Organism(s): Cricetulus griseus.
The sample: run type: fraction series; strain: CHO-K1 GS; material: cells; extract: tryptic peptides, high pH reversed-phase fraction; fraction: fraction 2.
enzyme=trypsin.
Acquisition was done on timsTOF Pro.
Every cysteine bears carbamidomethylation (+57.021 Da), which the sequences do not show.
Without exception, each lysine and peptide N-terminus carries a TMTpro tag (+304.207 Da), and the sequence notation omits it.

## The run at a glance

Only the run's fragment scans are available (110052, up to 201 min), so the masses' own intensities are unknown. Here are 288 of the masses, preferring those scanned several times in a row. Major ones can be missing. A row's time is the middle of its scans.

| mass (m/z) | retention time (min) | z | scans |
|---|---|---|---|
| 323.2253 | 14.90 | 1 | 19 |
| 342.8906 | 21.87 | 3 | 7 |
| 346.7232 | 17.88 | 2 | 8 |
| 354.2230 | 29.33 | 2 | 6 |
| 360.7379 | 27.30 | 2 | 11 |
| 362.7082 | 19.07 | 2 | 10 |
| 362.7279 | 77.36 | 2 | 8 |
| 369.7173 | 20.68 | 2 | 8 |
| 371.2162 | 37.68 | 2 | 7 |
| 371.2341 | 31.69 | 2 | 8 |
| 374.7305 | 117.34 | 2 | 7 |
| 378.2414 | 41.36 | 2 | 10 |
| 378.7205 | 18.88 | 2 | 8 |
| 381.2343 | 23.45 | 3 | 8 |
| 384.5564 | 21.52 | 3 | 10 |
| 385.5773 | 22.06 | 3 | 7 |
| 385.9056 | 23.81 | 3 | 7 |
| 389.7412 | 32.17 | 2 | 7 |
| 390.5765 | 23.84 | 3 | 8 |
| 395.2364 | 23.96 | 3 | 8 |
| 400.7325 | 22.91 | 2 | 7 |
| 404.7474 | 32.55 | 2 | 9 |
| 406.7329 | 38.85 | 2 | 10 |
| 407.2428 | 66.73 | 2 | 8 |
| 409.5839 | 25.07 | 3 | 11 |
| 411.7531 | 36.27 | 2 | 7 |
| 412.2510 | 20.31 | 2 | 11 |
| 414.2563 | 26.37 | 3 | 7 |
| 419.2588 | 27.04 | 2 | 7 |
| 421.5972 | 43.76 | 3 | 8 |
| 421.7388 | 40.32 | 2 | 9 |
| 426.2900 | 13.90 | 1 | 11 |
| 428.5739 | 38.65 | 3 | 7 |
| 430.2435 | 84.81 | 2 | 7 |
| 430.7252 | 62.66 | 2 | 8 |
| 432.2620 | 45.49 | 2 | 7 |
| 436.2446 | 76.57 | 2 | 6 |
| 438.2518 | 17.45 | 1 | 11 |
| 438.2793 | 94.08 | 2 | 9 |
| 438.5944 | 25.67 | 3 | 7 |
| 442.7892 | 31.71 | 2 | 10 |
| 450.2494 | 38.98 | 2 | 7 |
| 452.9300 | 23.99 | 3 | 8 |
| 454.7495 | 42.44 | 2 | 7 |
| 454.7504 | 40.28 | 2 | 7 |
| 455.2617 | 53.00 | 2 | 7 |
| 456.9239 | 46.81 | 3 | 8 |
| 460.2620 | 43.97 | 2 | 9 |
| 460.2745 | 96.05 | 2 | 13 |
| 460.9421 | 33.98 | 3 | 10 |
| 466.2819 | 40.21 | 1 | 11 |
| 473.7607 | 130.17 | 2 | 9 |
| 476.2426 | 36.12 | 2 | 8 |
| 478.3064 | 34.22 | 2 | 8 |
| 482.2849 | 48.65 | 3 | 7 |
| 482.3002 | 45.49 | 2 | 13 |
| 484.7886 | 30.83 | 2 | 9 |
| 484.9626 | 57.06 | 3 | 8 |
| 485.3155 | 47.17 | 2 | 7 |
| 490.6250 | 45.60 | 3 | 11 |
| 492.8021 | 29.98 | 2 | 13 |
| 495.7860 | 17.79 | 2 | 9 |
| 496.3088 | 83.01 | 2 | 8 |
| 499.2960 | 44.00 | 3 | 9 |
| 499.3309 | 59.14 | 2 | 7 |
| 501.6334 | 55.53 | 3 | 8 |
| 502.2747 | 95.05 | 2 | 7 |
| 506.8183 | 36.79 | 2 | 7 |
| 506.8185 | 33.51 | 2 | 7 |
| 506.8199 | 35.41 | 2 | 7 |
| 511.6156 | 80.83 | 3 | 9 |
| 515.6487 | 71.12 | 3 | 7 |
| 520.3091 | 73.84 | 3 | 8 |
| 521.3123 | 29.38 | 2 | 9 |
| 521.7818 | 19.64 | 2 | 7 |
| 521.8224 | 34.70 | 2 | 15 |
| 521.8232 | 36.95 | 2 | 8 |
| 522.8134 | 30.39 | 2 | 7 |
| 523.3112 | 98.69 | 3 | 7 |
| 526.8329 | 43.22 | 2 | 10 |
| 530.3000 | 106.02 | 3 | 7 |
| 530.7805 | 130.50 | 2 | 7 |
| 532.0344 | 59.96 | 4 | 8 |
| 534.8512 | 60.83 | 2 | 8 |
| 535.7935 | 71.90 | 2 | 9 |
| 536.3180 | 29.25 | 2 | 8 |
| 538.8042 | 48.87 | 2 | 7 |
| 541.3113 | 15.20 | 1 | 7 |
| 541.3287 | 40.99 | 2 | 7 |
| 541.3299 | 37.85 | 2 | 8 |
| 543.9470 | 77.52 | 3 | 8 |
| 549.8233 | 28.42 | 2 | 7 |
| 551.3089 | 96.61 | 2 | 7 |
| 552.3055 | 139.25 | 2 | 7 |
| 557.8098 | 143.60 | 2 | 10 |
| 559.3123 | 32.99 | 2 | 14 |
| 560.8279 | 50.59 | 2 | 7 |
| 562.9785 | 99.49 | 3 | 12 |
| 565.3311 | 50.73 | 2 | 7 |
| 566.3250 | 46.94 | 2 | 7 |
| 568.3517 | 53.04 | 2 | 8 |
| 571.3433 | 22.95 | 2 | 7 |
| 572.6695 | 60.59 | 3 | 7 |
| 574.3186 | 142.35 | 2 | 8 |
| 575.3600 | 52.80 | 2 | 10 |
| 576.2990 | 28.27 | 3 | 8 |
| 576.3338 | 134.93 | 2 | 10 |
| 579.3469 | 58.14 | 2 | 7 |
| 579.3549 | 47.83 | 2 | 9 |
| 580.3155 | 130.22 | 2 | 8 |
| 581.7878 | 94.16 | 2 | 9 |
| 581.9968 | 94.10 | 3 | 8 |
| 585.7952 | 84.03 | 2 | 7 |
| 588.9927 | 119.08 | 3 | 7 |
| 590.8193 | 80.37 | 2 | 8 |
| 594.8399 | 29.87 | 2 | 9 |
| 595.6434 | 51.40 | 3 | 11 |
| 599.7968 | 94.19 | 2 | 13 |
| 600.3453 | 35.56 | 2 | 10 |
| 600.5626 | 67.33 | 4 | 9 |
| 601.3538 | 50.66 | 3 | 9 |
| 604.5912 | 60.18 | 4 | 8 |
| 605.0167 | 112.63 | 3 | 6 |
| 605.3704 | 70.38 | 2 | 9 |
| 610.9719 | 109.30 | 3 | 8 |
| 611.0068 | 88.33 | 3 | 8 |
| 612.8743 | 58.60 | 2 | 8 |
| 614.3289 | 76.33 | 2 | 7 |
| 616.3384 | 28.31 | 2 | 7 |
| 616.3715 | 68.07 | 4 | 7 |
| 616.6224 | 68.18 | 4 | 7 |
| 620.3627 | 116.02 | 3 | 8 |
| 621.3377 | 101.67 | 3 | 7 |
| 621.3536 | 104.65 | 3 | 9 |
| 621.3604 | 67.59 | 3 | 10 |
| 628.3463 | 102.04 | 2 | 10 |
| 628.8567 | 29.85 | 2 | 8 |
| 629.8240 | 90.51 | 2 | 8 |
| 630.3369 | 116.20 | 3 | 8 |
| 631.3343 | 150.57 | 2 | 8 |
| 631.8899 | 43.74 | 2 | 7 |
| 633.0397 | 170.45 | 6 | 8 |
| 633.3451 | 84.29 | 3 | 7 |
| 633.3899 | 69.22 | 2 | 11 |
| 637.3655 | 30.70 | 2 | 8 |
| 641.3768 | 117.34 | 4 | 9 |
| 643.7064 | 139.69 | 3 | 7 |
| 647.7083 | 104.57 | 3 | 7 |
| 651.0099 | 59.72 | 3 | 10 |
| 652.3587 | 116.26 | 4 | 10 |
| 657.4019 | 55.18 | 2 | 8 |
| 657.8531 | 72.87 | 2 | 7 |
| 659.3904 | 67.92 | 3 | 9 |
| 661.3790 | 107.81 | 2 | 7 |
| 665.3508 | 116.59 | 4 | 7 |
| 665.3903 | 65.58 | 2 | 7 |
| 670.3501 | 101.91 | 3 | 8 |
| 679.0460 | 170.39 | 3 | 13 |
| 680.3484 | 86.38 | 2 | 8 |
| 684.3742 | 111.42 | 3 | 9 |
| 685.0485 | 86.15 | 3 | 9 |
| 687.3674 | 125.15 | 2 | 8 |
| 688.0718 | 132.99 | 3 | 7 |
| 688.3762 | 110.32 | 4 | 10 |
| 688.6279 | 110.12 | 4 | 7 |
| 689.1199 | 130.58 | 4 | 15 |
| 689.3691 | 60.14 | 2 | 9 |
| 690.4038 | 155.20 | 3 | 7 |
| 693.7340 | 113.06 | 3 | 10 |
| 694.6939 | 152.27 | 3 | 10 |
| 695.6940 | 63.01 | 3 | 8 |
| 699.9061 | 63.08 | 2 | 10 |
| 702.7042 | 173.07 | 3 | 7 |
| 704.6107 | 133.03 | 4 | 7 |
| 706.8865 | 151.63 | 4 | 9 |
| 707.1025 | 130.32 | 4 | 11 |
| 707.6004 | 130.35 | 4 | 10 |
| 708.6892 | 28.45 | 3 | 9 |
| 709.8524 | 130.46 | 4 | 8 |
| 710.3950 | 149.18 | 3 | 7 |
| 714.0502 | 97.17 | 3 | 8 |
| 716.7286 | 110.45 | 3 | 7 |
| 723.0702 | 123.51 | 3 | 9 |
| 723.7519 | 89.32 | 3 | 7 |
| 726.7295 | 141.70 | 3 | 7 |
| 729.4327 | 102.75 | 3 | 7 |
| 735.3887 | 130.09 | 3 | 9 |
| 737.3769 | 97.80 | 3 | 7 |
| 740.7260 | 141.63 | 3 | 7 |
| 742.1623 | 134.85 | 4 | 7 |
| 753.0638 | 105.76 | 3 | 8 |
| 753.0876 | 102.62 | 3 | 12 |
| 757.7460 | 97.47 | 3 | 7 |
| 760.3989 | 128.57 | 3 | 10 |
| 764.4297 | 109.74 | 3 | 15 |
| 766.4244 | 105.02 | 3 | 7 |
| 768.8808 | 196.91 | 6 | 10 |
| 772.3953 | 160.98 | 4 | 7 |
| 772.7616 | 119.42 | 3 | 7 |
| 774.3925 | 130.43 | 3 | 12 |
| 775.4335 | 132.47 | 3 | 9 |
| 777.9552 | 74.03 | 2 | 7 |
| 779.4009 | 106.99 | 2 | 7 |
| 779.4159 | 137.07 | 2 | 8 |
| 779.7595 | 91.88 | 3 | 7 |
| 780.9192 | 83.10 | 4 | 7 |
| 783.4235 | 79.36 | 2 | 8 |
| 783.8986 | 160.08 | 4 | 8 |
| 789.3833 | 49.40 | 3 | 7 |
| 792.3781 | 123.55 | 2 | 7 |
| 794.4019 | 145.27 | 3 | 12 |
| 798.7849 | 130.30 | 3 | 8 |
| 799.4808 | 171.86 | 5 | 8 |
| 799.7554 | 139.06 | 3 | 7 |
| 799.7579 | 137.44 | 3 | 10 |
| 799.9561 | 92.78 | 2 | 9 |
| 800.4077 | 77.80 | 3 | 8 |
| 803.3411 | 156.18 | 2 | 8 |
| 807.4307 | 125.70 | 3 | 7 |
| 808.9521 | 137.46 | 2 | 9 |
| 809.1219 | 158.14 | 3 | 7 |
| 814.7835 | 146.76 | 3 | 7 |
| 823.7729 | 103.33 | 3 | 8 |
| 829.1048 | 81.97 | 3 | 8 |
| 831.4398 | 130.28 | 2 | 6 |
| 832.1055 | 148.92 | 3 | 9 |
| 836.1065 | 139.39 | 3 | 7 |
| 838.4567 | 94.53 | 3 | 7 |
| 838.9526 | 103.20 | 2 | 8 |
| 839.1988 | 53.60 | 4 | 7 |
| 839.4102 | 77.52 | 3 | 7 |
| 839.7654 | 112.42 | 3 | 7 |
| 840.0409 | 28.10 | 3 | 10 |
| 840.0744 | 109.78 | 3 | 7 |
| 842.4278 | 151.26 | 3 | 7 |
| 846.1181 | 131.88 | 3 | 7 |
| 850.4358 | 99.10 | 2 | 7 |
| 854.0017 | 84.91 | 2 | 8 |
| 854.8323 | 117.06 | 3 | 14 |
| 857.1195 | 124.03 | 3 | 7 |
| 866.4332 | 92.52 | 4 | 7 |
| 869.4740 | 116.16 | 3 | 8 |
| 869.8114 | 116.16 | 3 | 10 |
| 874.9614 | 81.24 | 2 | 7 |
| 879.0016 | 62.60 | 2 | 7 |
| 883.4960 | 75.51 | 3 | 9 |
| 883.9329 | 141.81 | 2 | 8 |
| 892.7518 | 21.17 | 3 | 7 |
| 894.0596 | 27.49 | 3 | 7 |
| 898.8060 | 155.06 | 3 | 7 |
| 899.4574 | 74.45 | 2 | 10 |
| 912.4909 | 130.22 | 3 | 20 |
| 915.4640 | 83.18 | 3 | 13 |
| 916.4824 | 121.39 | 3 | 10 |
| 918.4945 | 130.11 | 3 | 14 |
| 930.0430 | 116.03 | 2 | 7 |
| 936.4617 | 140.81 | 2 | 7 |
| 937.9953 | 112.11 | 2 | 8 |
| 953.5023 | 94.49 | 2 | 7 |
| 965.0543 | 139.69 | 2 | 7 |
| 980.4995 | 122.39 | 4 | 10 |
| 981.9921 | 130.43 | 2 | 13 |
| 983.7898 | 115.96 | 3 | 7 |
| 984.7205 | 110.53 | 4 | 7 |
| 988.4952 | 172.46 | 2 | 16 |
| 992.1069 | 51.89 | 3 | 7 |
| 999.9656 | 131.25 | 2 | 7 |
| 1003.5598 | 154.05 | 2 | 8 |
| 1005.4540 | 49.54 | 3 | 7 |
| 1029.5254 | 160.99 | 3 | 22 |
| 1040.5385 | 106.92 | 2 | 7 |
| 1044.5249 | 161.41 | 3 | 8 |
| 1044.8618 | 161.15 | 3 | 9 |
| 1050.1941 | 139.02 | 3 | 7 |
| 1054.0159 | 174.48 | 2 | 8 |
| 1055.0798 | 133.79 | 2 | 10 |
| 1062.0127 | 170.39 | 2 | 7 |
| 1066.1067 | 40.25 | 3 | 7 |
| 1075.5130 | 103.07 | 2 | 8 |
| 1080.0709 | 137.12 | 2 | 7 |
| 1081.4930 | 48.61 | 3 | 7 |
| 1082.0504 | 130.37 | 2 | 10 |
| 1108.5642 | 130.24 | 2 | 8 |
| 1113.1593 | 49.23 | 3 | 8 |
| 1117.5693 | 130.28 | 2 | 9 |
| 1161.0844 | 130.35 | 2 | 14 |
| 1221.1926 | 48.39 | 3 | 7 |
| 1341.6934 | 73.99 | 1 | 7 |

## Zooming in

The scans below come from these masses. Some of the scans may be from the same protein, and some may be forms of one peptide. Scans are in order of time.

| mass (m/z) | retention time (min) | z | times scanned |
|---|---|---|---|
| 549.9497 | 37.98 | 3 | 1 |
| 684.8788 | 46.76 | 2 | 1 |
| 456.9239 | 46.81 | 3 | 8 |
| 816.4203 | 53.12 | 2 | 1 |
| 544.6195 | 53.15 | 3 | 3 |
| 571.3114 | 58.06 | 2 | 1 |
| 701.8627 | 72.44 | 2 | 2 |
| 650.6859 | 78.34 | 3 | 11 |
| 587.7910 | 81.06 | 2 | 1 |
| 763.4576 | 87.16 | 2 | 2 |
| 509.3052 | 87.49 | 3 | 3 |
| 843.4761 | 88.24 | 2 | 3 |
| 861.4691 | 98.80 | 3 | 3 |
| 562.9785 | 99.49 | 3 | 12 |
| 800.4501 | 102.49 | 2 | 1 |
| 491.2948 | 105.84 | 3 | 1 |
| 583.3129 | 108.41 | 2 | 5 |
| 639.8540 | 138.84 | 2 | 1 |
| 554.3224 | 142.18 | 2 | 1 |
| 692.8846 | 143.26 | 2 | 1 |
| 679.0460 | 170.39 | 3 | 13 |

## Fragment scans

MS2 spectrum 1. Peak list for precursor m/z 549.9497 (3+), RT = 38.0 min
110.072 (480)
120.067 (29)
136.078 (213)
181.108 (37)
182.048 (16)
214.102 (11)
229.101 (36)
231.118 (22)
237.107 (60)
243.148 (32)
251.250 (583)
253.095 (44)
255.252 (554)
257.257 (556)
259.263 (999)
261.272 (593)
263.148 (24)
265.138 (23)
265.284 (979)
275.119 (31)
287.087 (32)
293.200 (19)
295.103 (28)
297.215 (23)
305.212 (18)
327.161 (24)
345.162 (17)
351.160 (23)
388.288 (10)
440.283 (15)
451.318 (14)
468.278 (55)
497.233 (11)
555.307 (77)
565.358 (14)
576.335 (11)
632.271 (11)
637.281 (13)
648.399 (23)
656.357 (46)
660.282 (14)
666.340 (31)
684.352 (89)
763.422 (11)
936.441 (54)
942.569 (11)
Best hit: YSEHDM(+15.99)NK, probability 99%
From: Annexin (Anxa1, G3I5L3)
Annotation: 110.072 imm. H, 136.078 imm. Y, 305.212 tag ion, 440.283 a(1), 451.318 y(1), 468.278 b(1), 555.307 b(2), 565.358 y(2), 648.399 y(3)-CH4SO, 656.357 a(3), 666.340 b(3)-H2O, 684.352 b(3), 763.422 y(4)-CH4SO, 936.441 b(5)

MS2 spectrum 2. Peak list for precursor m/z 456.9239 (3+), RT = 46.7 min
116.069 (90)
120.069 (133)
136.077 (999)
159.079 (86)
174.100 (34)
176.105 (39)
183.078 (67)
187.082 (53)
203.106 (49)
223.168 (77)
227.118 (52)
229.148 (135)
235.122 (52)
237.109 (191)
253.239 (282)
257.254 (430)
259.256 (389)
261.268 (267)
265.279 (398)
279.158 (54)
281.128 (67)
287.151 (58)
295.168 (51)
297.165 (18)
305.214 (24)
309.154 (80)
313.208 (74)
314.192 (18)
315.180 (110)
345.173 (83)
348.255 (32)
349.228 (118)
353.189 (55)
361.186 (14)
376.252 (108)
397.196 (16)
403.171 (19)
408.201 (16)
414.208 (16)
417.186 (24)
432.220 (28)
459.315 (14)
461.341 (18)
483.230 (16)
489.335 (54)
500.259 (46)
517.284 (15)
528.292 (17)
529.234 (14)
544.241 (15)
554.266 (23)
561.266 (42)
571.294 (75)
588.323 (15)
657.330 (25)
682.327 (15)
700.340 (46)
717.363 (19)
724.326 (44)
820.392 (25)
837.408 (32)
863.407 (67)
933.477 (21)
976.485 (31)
Best hit: ALYEAGERR, probability 99%
From: Annexin (Anxa1, G3I5L3)
Annotation: 136.077 imm. Y, 305.214 tag ion, 313.208 y(2)-H2O, 314.192 y(2)-NH3, 348.255 a(1), 376.252 b(1), 414.208 internal AGER, 461.341 a(2), 489.335 b(2), 500.259 y(4)-NH3, 517.284 y(4), 571.294 y(5)-NH3, 588.323 y(5), 700.340 y(6)-NH3, 717.363 y(6), 863.407 y(7)-NH3, 976.485 y(8)-NH3

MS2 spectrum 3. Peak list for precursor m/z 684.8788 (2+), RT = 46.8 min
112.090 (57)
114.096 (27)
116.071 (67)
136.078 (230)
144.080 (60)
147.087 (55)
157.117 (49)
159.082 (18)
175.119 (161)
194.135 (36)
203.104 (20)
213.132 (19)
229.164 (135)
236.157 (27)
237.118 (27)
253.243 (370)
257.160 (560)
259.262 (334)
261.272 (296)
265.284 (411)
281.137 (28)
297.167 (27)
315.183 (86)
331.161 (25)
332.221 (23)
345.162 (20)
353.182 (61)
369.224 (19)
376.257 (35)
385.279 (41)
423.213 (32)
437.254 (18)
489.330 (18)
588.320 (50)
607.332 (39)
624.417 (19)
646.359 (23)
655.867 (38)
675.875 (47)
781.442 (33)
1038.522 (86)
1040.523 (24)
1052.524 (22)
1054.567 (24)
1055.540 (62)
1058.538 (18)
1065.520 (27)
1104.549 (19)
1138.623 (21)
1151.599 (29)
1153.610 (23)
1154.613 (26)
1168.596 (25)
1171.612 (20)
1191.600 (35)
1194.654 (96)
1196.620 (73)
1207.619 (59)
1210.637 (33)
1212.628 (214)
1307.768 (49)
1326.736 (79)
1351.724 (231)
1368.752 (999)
Same neutral mass as scan 2, at another charge and at about the same time. Recurring here: that scan's b(1), b(2) and y(5).
Best hit: ALYEAGERR, probability 90%
From: Annexin (Anxa1, G3I5L3)
Annotation: 136.078 imm. Y, 175.119 y(1), 376.257 b(1), 489.330 b(2), 588.320 y(5), 675.875 p-H2O++, 781.442 b(4), 1038.522 b(7), 1194.654 b(8), 1368.752 p

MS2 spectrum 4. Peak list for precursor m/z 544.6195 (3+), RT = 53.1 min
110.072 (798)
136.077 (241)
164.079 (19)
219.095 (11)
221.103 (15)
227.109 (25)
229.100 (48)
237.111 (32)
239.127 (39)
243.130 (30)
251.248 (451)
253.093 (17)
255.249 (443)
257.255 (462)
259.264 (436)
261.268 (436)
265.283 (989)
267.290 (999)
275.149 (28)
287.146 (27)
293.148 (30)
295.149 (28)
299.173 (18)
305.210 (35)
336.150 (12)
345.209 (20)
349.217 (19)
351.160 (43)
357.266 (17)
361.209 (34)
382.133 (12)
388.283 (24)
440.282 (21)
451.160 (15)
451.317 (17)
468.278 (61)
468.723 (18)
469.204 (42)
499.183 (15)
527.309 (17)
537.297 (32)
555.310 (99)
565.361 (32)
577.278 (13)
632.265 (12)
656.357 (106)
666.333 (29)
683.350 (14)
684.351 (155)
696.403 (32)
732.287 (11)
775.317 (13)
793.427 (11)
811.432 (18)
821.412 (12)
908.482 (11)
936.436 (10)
Compared with scan 1, this peptide measures about 15.99 Da lighter. The peaks in common include that scan's b(1), b(2), b(3), b(5), y(1) and y(2).
Best hit: YSEHDMNK, probability 99%
From: Annexin (Anxa1, G3I5L3)
Annotation: 110.072 imm. H, 136.077 imm. Y, 382.133 internal EHD, 440.282 a(1), 451.317 y(1), 468.278 b(1), 468.723 b(5)++, 527.309 a(2), 537.297 b(2)-H2O, 555.310 b(2), 565.361 y(2), 656.357 a(3), 684.351 b(3), 696.403 y(3), 793.427 y(4)-H2O, 811.432 y(4), 821.412 b(4), 936.436 b(5)

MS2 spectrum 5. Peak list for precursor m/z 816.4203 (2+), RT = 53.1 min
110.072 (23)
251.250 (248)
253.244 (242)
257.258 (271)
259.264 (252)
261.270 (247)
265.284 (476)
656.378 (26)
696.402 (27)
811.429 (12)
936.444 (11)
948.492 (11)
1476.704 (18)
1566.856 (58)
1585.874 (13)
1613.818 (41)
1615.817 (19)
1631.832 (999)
Same neutral mass as scan 4, in a different charge state and at about the same time. Shared peaks include scan 4's b(5), y(3) and y(4).
Best hit: YSEHDMNK, probability 90%
From: Annexin (Anxa1, G3I5L3)
Annotation: 110.072 imm. H, 696.402 y(3), 811.429 y(4), 936.444 b(5), 948.492 y(5), 1631.832 p

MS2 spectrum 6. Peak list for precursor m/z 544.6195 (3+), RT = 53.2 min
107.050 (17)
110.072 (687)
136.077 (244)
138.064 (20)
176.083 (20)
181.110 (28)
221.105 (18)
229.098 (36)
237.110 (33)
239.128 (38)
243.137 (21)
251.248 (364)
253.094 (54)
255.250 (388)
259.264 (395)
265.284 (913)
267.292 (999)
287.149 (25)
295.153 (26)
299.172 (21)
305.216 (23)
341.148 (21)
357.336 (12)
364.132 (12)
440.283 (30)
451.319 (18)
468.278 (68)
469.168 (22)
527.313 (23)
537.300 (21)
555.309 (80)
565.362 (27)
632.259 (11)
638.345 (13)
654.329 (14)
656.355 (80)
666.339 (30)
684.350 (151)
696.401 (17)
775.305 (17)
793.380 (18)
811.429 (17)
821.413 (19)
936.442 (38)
The same precursor as scan 4 and at about the same time. Recurring here: that scan's b(2), b(3), b(4), b(5), y(1), y(2), y(3) and y(4).
Best hit: YSEHDMNK, probability 99%
From: Annexin (Anxa1, G3I5L3)
Annotation: 110.072 imm. H, 136.077 imm. Y, 305.216 tag ion, 440.283 a(1), 451.319 y(1), 468.278 b(1), 469.168 internal SEHD, 527.313 a(2), 537.300 b(2)-H2O, 555.309 b(2), 565.362 y(2), 656.355 a(3), 666.339 b(3)-H2O, 684.350 b(3), 696.401 y(3), 811.429 y(4), 821.413 b(4), 936.442 b(5)

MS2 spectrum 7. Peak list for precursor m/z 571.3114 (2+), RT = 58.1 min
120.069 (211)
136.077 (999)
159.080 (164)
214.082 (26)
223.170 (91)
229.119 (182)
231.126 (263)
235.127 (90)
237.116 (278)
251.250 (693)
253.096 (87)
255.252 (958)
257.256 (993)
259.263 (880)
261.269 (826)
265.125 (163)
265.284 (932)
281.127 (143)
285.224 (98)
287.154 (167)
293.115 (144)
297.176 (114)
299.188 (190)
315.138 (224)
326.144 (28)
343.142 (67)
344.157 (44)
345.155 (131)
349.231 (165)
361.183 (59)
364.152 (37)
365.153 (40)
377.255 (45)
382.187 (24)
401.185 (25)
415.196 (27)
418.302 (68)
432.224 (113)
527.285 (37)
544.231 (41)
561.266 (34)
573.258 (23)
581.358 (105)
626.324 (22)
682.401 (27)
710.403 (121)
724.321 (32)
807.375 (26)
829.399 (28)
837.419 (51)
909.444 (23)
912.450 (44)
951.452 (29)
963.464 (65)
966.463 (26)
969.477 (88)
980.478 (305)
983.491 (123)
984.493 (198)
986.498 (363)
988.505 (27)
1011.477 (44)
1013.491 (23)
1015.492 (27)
Best hit: LYEAGER, probability 30%
From: Annexin (Anxa1, G3I5L3), if the peptide is right
Annotation: 136.077 imm. Y, 344.157 y(3)-NH3, 361.183 y(3), 415.196 y(4)-NH3, 418.302 b(1), 432.224 y(4), 544.231 y(5)-NH3, 561.266 y(5), 581.358 b(2), 682.401 a(3), 710.403 b(3), 724.321 y(6)

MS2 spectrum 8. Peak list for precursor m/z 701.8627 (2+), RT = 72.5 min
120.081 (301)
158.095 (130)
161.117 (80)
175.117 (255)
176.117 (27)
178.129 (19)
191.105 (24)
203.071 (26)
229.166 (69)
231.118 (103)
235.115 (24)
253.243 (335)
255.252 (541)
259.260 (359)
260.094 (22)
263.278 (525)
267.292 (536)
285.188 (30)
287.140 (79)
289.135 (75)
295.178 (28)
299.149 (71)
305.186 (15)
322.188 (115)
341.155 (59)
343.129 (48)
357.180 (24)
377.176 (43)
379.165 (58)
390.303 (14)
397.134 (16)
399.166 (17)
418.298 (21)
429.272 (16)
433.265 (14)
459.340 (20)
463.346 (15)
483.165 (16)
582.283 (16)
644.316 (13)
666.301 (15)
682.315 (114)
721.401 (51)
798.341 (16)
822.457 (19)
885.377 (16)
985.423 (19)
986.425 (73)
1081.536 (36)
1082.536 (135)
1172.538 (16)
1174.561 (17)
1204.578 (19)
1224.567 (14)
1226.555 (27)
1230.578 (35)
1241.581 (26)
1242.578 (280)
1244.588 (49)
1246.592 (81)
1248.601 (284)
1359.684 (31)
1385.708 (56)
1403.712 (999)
Best hit: ITSDTSGDFR, probability 50%
From: Annexin (Anxa1, G3I5L3), if the peptide is right
Annotation: 120.081 imm. F, 158.095 y(1)-NH3, 175.117 y(1), 322.188 y(2), 390.303 a(1), 418.298 b(1), 682.315 y(6), 721.401 b(4), 822.457 b(5), 985.423 y(9), 1081.536 b(8)

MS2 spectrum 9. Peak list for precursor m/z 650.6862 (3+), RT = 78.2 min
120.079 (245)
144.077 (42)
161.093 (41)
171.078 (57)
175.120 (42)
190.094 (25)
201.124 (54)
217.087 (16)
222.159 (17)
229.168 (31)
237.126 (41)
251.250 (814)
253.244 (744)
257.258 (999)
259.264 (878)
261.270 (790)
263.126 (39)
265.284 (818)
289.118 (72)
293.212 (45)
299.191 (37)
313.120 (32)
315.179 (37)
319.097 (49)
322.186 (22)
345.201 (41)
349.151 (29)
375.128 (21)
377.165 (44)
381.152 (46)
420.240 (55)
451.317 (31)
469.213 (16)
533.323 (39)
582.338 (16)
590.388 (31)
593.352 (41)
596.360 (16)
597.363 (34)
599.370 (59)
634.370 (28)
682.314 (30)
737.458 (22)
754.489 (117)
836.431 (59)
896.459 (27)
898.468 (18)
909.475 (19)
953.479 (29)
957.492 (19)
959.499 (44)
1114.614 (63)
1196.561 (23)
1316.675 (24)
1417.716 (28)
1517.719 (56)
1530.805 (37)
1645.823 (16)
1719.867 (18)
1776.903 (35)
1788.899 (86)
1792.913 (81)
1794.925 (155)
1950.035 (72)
Best hit: DITSDTSGDFRK, probability 90%
From: Annexin (Anxa1, G3I5L3)
Annotation: 120.079 imm. F, 420.240 b(1), 451.317 y(1), 533.323 b(2), 590.388 y(2)-NH3, 634.370 b(3), 737.458 y(3)-NH3, 754.489 y(3), 836.431 b(5), 1114.614 y(7), 1196.561 b(9), 1316.675 y(9), 1417.716 y(10), 1530.805 y(11), 1950.035 p

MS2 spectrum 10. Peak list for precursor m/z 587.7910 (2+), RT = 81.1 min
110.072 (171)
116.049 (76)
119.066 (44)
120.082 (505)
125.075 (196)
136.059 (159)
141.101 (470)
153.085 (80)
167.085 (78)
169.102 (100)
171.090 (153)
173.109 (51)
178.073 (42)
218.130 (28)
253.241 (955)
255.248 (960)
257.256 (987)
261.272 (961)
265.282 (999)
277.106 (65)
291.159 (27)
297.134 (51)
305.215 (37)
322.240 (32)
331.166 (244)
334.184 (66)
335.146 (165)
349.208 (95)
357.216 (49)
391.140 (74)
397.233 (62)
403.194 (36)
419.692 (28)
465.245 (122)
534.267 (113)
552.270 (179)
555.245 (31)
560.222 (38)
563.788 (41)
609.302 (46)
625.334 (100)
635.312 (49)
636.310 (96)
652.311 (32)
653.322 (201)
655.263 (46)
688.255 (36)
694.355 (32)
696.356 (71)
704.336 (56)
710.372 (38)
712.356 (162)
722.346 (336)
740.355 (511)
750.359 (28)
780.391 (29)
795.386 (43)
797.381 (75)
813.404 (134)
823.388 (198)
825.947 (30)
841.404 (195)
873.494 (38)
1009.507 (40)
Best hit: CSTSTPAF, probability 98%
From: Annexin (Anxa1, G3I5L3)
Annotation: 120.082 imm. F, 305.215 tag ion, 465.245 b(1), 534.267 b(2)-H2O, 552.270 b(2), 625.334 a(3), 635.312 b(3)-H2O, 653.322 b(3), 712.356 a(4), 722.346 b(4)-H2O, 740.355 b(4), 813.404 a(5), 823.388 b(5)-H2O, 841.404 b(5)

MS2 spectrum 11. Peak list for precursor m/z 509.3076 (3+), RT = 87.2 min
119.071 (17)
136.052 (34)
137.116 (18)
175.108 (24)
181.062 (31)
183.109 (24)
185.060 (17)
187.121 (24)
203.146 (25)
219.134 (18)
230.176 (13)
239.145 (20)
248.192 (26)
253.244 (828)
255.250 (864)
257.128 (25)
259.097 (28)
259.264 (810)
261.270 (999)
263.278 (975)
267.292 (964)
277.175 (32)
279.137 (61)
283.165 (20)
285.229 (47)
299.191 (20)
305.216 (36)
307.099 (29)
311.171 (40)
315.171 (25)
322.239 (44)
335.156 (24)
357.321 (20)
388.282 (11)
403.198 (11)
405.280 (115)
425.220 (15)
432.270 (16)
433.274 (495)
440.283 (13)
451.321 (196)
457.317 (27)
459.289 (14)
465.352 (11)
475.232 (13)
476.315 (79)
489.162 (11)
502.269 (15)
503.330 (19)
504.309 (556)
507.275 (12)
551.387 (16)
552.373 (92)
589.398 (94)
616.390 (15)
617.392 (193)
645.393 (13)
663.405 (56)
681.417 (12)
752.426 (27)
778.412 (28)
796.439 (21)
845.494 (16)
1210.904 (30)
Best hit: QAILDETK, probability 99%
From: Annexin (Anxa1, G3I5L3)
Annotation: 305.216 tag ion, 405.280 a(1), 433.274 b(1), 451.321 y(1), 476.315 a(2), 504.309 b(2), 552.373 y(2), 589.398 a(3), 617.392 b(3), 663.405 y(3)-H2O, 681.417 y(3), 778.412 y(4)-H2O, 796.439 y(4), 845.494 b(5)

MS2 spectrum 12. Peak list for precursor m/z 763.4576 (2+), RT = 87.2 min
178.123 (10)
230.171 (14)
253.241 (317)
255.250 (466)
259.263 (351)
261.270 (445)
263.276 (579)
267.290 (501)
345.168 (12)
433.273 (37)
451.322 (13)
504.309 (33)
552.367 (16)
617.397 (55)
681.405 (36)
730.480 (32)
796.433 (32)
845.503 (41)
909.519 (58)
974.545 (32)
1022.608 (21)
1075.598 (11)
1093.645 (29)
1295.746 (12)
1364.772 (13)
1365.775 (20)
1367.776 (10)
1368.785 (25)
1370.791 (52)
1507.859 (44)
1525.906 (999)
Same neutral mass as scan 11, in a different charge state and at about the same time. Recurring here: scan 11's b(1), b(2), b(3), b(5), y(1), y(2), y(3) and y(4).
Best hit: QAILDETK, probability 90%
From: Annexin (Anxa1, G3I5L3)
Annotation: 433.273 b(1), 451.322 y(1), 504.309 b(2), 552.367 y(2), 617.397 b(3), 681.405 y(3), 730.480 b(4), 796.433 y(4), 845.503 b(5), 909.519 y(5), 974.545 b(6), 1022.608 y(6), 1075.598 b(7), 1093.645 y(7), 1525.906 p

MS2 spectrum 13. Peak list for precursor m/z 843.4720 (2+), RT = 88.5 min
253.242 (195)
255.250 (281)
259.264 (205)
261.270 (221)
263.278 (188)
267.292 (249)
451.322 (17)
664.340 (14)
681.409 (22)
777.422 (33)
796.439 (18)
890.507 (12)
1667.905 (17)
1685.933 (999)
Relative to scan 11, the neutral mass is about 160.03 Da heavier. The peaks in common include scan 11's y(1), y(3) and y(4). Moved by the same mass: that scan's b(2) to 664.340 (b(3) here), b(3) to 777.422 (b(4) here).
Best hit: CQAILDETK, probability 90%
From: Annexin (Anxa1, G3I5L3)
Annotation: 451.322 y(1), 664.340 b(3), 681.409 y(3), 777.422 b(4), 796.439 y(4), 890.507 b(5), 1685.933 p

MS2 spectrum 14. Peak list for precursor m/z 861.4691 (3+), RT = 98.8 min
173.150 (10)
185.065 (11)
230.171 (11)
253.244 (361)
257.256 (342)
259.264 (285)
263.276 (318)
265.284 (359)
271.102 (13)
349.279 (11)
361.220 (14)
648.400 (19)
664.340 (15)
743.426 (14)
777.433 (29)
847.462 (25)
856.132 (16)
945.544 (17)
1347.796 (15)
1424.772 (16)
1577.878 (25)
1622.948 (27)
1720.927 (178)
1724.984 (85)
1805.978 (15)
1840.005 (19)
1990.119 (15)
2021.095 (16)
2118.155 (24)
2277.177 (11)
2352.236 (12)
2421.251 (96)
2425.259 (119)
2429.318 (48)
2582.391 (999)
Against scan 13, the neutral mass is about 896.46 Da heavier. Recurring here: scan 13's b(3) and b(4). Moved by the same mass: scan 13's y(1) to 1347.796 (y(6) here), y(3) to 1577.878 (y(8) here).
Best hit: CQAILDETKGDYEK, probability 90%
From: Annexin (Anxa1, G3I5L3)
Annotation: 664.340 b(3), 743.426 y(3), 777.433 b(4), 1347.796 y(6), 1577.878 y(8), 1724.984 b(10), 1805.978 y(10), 1840.005 b(11), 1990.119 y(12), 2118.155 y(13)

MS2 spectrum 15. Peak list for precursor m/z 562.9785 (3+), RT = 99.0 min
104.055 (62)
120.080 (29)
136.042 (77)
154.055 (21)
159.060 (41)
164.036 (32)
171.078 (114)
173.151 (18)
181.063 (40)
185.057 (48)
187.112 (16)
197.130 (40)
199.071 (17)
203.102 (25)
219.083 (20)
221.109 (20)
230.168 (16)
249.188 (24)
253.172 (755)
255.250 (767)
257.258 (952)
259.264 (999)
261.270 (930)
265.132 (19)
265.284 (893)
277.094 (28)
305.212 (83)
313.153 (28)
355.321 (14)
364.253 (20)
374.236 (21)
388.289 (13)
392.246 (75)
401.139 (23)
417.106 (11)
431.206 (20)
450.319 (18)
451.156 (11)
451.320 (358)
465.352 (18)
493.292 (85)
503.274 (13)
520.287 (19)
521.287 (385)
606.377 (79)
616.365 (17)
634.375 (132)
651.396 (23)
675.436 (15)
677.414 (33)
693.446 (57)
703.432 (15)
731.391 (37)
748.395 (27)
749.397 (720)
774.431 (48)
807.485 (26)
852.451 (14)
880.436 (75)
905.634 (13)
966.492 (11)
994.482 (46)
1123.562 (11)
Best hit: SEIDMNEIK, probability 99%
From: Annexin (Anxa1, G3I5L3)
Annotation: 104.055 imm. M, 305.212 tag ion, 364.253 a(1), 392.246 b(1), 451.320 y(1), 493.292 a(2), 503.274 b(2)-H2O, 521.287 b(2), 606.377 a(3), 616.365 b(3)-H2O, 634.375 b(3), 675.436 y(3)-H2O, 693.446 y(3), 731.391 b(4)-H2O, 749.397 b(4), 807.485 y(4), 880.436 b(5), 966.492 a(6), 994.482 b(6)

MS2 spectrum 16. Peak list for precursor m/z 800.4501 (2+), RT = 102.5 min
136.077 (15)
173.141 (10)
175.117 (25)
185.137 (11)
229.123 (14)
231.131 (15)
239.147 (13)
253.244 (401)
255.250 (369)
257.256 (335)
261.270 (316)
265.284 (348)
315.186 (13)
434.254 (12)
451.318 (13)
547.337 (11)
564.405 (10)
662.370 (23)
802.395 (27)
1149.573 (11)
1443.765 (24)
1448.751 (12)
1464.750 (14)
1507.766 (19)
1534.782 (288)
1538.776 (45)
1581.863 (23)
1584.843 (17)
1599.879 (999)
Compared with scan 15, this peptide measures about 87.03 Da lighter. The peaks in common include scan 15's y(1). Moved by the same mass: scan 15's b(2) to 434.254 (b(1) here), b(3) to 547.337 (b(2) here), b(4) to 662.370 (b(3) here).
Best hit: EIDMNEIK, probability 75%
From: Annexin (Anxa1, G3I5L3), if the peptide is right
Annotation: 434.254 b(1), 451.318 y(1), 547.337 b(2), 564.405 y(2), 662.370 b(3), 1149.573 b(7), 1599.879 p

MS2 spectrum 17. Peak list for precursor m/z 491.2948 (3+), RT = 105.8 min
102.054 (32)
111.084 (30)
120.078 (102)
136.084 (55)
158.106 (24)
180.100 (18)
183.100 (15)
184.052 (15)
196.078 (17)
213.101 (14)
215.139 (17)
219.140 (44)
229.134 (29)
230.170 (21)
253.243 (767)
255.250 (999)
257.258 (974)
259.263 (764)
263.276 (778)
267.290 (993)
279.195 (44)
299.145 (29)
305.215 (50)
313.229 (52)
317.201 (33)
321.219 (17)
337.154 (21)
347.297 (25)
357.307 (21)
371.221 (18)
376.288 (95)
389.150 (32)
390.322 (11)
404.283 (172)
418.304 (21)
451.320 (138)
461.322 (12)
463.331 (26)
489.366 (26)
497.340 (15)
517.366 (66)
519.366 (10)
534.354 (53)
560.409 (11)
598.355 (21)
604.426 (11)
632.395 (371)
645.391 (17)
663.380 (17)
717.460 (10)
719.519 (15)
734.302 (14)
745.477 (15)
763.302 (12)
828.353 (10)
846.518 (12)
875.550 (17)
Best hit: VLDLEM(+15.99)K, probability 90%
From: Annexin (Anxa1, G3I5L3)
Annotation: 102.054 imm. E, 305.215 tag ion, 376.288 a(1), 404.283 b(1), 451.320 y(1), 517.366 b(2), 534.354 y(2)-CH4SO, 598.355 y(2), 632.395 b(3), 745.477 b(4)

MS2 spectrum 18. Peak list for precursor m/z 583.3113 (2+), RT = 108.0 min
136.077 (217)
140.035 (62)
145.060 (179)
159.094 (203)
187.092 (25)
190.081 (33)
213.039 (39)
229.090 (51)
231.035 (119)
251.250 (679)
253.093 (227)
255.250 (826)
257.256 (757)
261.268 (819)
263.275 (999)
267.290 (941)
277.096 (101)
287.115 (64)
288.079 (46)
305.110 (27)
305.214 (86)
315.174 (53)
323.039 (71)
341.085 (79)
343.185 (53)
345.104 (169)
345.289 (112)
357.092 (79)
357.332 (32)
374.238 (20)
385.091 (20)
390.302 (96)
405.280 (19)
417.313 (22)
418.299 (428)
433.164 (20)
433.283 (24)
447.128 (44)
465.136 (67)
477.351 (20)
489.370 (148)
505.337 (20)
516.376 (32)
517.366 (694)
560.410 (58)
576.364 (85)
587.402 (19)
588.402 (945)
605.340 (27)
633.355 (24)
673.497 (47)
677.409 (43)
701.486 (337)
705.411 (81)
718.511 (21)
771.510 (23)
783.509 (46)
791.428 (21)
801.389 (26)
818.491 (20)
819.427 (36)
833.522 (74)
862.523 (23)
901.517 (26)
Best hit: LVALCDGN, probability 98%
From: Annexin (Anxa1, G3I5L3)
Annotation: 190.081 y(2), 288.079 y(3)-NH3, 305.110 y(3), 305.214 tag ion, 390.302 a(1), 418.299 b(1), 447.128 y(4)-H2O, 465.136 y(4), 489.370 a(2), 517.366 b(2), 560.410 a(3), 588.402 b(3), 701.486 b(4)

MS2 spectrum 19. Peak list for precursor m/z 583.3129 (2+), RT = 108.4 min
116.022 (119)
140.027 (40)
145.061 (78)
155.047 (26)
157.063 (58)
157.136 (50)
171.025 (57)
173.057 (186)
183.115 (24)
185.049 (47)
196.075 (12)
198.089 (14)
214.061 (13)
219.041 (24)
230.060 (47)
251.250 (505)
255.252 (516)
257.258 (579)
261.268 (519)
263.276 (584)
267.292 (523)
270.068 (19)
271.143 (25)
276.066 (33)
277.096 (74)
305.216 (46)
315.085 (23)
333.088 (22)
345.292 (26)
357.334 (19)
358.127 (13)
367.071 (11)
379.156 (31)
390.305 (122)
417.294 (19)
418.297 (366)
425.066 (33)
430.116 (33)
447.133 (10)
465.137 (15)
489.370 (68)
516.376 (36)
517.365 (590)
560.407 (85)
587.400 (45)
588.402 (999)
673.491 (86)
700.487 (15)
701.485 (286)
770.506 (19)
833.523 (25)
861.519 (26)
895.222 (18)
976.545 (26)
Same precursor as scan 18 and at about the same time. The peaks in common include scan 18's b(1), b(2), b(3), b(4) and y(4).
Best hit: LVALCDGN, probability 98%
From: Annexin (Anxa1, G3I5L3)
Annotation: 173.057 y(2)-NH3, 305.216 tag ion, 333.088 internal CDG, 390.305 a(1), 418.297 b(1), 465.137 y(4), 489.370 a(2), 517.365 b(2), 560.407 a(3), 588.402 b(3), 673.491 a(4), 701.485 b(4), 833.523 a(5), 861.519 b(5), 976.545 b(6)

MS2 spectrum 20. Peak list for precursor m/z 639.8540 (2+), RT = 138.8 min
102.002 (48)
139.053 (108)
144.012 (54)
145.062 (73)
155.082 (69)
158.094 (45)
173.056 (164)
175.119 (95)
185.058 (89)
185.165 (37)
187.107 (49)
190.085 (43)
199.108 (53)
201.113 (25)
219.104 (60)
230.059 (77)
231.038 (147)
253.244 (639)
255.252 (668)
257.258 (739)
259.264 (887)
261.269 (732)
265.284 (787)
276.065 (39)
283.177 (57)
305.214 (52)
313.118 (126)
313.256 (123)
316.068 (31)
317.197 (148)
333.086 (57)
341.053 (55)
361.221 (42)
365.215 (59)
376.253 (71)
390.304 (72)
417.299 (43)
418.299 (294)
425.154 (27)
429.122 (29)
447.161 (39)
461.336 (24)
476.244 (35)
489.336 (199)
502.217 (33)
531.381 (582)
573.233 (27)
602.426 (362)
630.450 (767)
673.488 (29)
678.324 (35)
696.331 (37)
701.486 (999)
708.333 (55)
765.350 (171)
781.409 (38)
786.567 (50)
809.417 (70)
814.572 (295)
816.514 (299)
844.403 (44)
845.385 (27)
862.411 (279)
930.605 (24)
Against scan 19, this peptide measures about 113.08 Da heavier. Shared peaks include that scan's b(1). Moved by the same mass: scan 19's b(2) to 630.450 (b(3) here), b(3) to 701.486 (b(4) here), b(4) to 814.572 (b(5) here).
Best hit: ILVALCDGN, probability 95%
From: Annexin (Anxa1, G3I5L3)
Annotation: 173.056 y(2)-NH3, 190.085 y(2), 305.214 tag ion, 333.086 internal CDG, 390.304 a(1), 418.299 b(1), 531.381 b(2), 630.450 b(3), 673.488 a(4), 701.486 b(4), 814.572 b(5)
Likely interfering peptide: AILVDLEPGTMDSVR [z=3] - 175.119 y(1), 361.221 y(3), 476.244 y(4), 489.336 b(2), 708.333 y(6), 765.350 y(7), 816.514 b(5), 862.411 y(8)

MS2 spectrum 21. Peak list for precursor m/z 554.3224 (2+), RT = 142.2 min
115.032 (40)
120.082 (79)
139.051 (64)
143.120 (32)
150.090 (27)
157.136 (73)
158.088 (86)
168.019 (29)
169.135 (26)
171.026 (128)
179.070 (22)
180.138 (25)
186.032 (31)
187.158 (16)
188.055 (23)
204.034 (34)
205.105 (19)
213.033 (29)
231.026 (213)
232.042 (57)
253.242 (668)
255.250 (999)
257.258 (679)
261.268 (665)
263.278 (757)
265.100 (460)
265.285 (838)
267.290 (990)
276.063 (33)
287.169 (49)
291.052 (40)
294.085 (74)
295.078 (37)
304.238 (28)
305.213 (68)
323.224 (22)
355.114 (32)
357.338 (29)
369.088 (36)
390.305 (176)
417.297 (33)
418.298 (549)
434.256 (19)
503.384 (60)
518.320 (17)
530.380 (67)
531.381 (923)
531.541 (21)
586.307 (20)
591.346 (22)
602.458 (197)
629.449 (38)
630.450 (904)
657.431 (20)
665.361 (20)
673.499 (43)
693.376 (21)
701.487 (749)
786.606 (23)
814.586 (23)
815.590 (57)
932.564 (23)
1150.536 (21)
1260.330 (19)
Compared with scan 20, the neutral mass is about 171.06 Da lighter. Shared peaks include that scan's b(1), b(2), b(3) and b(4).
Best hit: ILVALCD, probability 90%
From: Annexin (Anxa1, G3I5L3)
Annotation: 276.063 y(2)-H2O, 305.213 tag ion, 390.305 a(1), 418.298 b(1), 503.384 a(2), 531.381 b(2), 602.458 a(3), 630.450 b(3), 701.487 b(4)

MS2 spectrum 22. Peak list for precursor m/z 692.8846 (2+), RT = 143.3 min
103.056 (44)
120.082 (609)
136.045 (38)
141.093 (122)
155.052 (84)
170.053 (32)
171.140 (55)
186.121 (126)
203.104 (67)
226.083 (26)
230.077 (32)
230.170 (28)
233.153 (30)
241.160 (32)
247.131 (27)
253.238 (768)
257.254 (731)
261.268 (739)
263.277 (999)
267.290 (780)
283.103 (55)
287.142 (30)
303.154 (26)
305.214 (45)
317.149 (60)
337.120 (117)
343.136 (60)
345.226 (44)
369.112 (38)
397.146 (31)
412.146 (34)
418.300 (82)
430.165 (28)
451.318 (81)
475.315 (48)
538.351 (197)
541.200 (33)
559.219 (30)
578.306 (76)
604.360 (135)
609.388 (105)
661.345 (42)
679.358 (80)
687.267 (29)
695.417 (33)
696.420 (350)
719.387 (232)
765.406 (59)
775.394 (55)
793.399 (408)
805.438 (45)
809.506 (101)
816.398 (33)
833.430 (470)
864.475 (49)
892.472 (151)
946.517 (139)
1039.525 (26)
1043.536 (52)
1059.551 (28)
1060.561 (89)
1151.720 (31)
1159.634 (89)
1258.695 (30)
Best hit: GTDTNVFITI, probability 70%
From: Annexin (Anxa1, G3I5L3), if the peptide is right
Annotation: 120.082 imm. F, 233.153 y(2), 305.214 tag ion, 578.306 b(3), 661.345 b(4)-H2O, 679.358 b(4), 765.406 a(5), 775.394 b(5)-H2O, 793.399 b(5), 864.475 a(6), 892.472 b(6), 1039.525 b(7)

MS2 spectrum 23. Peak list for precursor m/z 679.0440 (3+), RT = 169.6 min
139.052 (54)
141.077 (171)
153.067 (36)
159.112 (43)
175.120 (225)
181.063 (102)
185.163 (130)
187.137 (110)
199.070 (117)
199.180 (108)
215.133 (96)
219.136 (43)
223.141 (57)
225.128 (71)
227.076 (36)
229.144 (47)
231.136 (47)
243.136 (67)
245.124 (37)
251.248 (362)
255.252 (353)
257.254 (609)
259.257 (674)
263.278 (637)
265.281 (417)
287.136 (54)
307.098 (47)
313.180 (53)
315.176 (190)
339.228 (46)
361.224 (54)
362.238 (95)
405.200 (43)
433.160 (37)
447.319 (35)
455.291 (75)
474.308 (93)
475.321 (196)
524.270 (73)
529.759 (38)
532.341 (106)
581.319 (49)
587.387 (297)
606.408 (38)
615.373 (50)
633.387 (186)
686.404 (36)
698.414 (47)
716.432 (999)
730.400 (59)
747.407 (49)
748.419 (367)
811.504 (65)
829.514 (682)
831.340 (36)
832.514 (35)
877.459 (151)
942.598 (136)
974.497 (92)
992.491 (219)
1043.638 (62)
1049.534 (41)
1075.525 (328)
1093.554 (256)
Best hit: GLGTDEDTLIEILVSR, probability 99%
From: Annexin (Anxa1, G3I5L3)
Annotation: 175.120 y(1), 229.144 y(4)-NH3++, 243.136 internal IE, 245.124 y(2)-NH3, 361.224 y(3), 362.238 b(1), 447.319 a(2), 455.291 internal EILV, 474.308 y(4), 475.321 b(2), 532.341 b(3), 587.387 y(5), 615.373 b(4)-H2O, 633.387 b(4), 698.414 y(6)-H2O, 716.432 y(6), 730.400 b(5)-H2O, 748.419 b(5), 811.504 y(7)-H2O, 829.514 y(7), 877.459 b(6), 942.598 y(8), 992.491 b(7), 1043.638 y(9), 1075.525 b(8)-H2O, 1093.554 b(8)

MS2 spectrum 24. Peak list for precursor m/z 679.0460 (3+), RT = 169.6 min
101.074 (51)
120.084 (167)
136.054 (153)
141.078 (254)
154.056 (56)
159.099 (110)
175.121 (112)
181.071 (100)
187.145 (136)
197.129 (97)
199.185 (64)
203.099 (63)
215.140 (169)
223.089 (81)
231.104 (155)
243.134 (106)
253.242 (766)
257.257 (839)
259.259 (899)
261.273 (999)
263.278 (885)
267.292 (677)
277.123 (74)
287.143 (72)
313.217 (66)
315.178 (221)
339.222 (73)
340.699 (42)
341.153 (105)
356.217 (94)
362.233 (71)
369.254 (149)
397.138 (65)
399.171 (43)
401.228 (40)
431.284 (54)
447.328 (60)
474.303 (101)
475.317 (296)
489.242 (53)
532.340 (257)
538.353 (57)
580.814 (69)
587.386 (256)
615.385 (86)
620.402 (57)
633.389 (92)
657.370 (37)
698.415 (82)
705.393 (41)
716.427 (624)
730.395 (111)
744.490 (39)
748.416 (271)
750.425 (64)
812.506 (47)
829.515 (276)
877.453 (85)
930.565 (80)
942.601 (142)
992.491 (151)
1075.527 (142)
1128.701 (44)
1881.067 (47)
The same precursor as scan 23 and at about the same time. Recurring here: that scan's b(6), b(7), y(1), y(4), y(5), y(6), y(7) and y(8).
Best hit: GLGTDEDTLIEILVSR, probability 99%
From: Annexin (Anxa1, G3I5L3)
Annotation: 175.121 y(1), 356.217 internal LIE, 362.233 b(1), 447.328 a(2), 474.303 y(4), 475.317 b(2), 532.340 b(3), 587.386 y(5), 615.385 b(4)-H2O, 633.389 b(4), 698.415 y(6)-H2O, 716.427 y(6), 730.395 b(5)-H2O, 748.416 b(5), 829.515 y(7), 877.453 b(6), 942.601 y(8), 992.491 b(7), 1075.527 b(8)-H2O

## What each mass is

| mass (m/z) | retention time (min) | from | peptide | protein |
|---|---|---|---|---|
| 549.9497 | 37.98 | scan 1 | YSEHDM(+15.99)NK | Anxa1 |
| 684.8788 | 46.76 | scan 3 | ALYEAGERR | Anxa1 |
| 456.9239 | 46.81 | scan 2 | ALYEAGERR | Anxa1 |
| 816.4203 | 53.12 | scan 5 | YSEHDMNK | Anxa1 |
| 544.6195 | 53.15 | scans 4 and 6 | YSEHDMNK | Anxa1 |
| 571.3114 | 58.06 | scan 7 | LYEAGER (only a guess) | Anxa1, if the peptide is right |
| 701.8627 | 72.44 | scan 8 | ITSDTSGDFR (only a guess) | Anxa1, if the peptide is right |
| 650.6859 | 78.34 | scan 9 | DITSDTSGDFRK | Anxa1 |
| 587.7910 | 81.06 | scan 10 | CSTSTPAF | Anxa1 |
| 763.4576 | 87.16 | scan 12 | QAILDETK | Anxa1 |
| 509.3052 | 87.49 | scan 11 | QAILDETK | Anxa1 |
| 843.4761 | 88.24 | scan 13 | CQAILDETK | Anxa1 |
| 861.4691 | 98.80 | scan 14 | CQAILDETKGDYEK | Anxa1 |
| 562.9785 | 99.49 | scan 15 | SEIDMNEIK | Anxa1 |
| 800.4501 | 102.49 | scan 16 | EIDMNEIK (uncertain) | Anxa1, if the peptide is right |
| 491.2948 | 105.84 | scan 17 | VLDLEM(+15.99)K | Anxa1 |
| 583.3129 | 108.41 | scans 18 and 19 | LVALCDGN | Anxa1 |
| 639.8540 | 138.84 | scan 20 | ILVALCDGN | Anxa1 |
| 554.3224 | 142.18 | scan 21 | ILVALCD | Anxa1 |
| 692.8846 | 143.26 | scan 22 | GTDTNVFITI (uncertain) | Anxa1, if the peptide is right |
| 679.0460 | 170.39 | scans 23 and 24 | GLGTDEDTLIEILVSR | Anxa1 |

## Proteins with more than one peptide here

- Scans 1, 2, 3, 4, 5, 6, 9, 10, 11, 12, 13, 14, 15, 17, 18, 19, 20, 21, 23 and 24: 13 peptides of Annexin (Anxa1, G3I5L3). These scans cover residues 129-144, 167-178, 205-213, 243-257, 270-277, 304-312 and 324-346 of its 346 residues. Scans 7, 8, 16 and 22 may belong here too.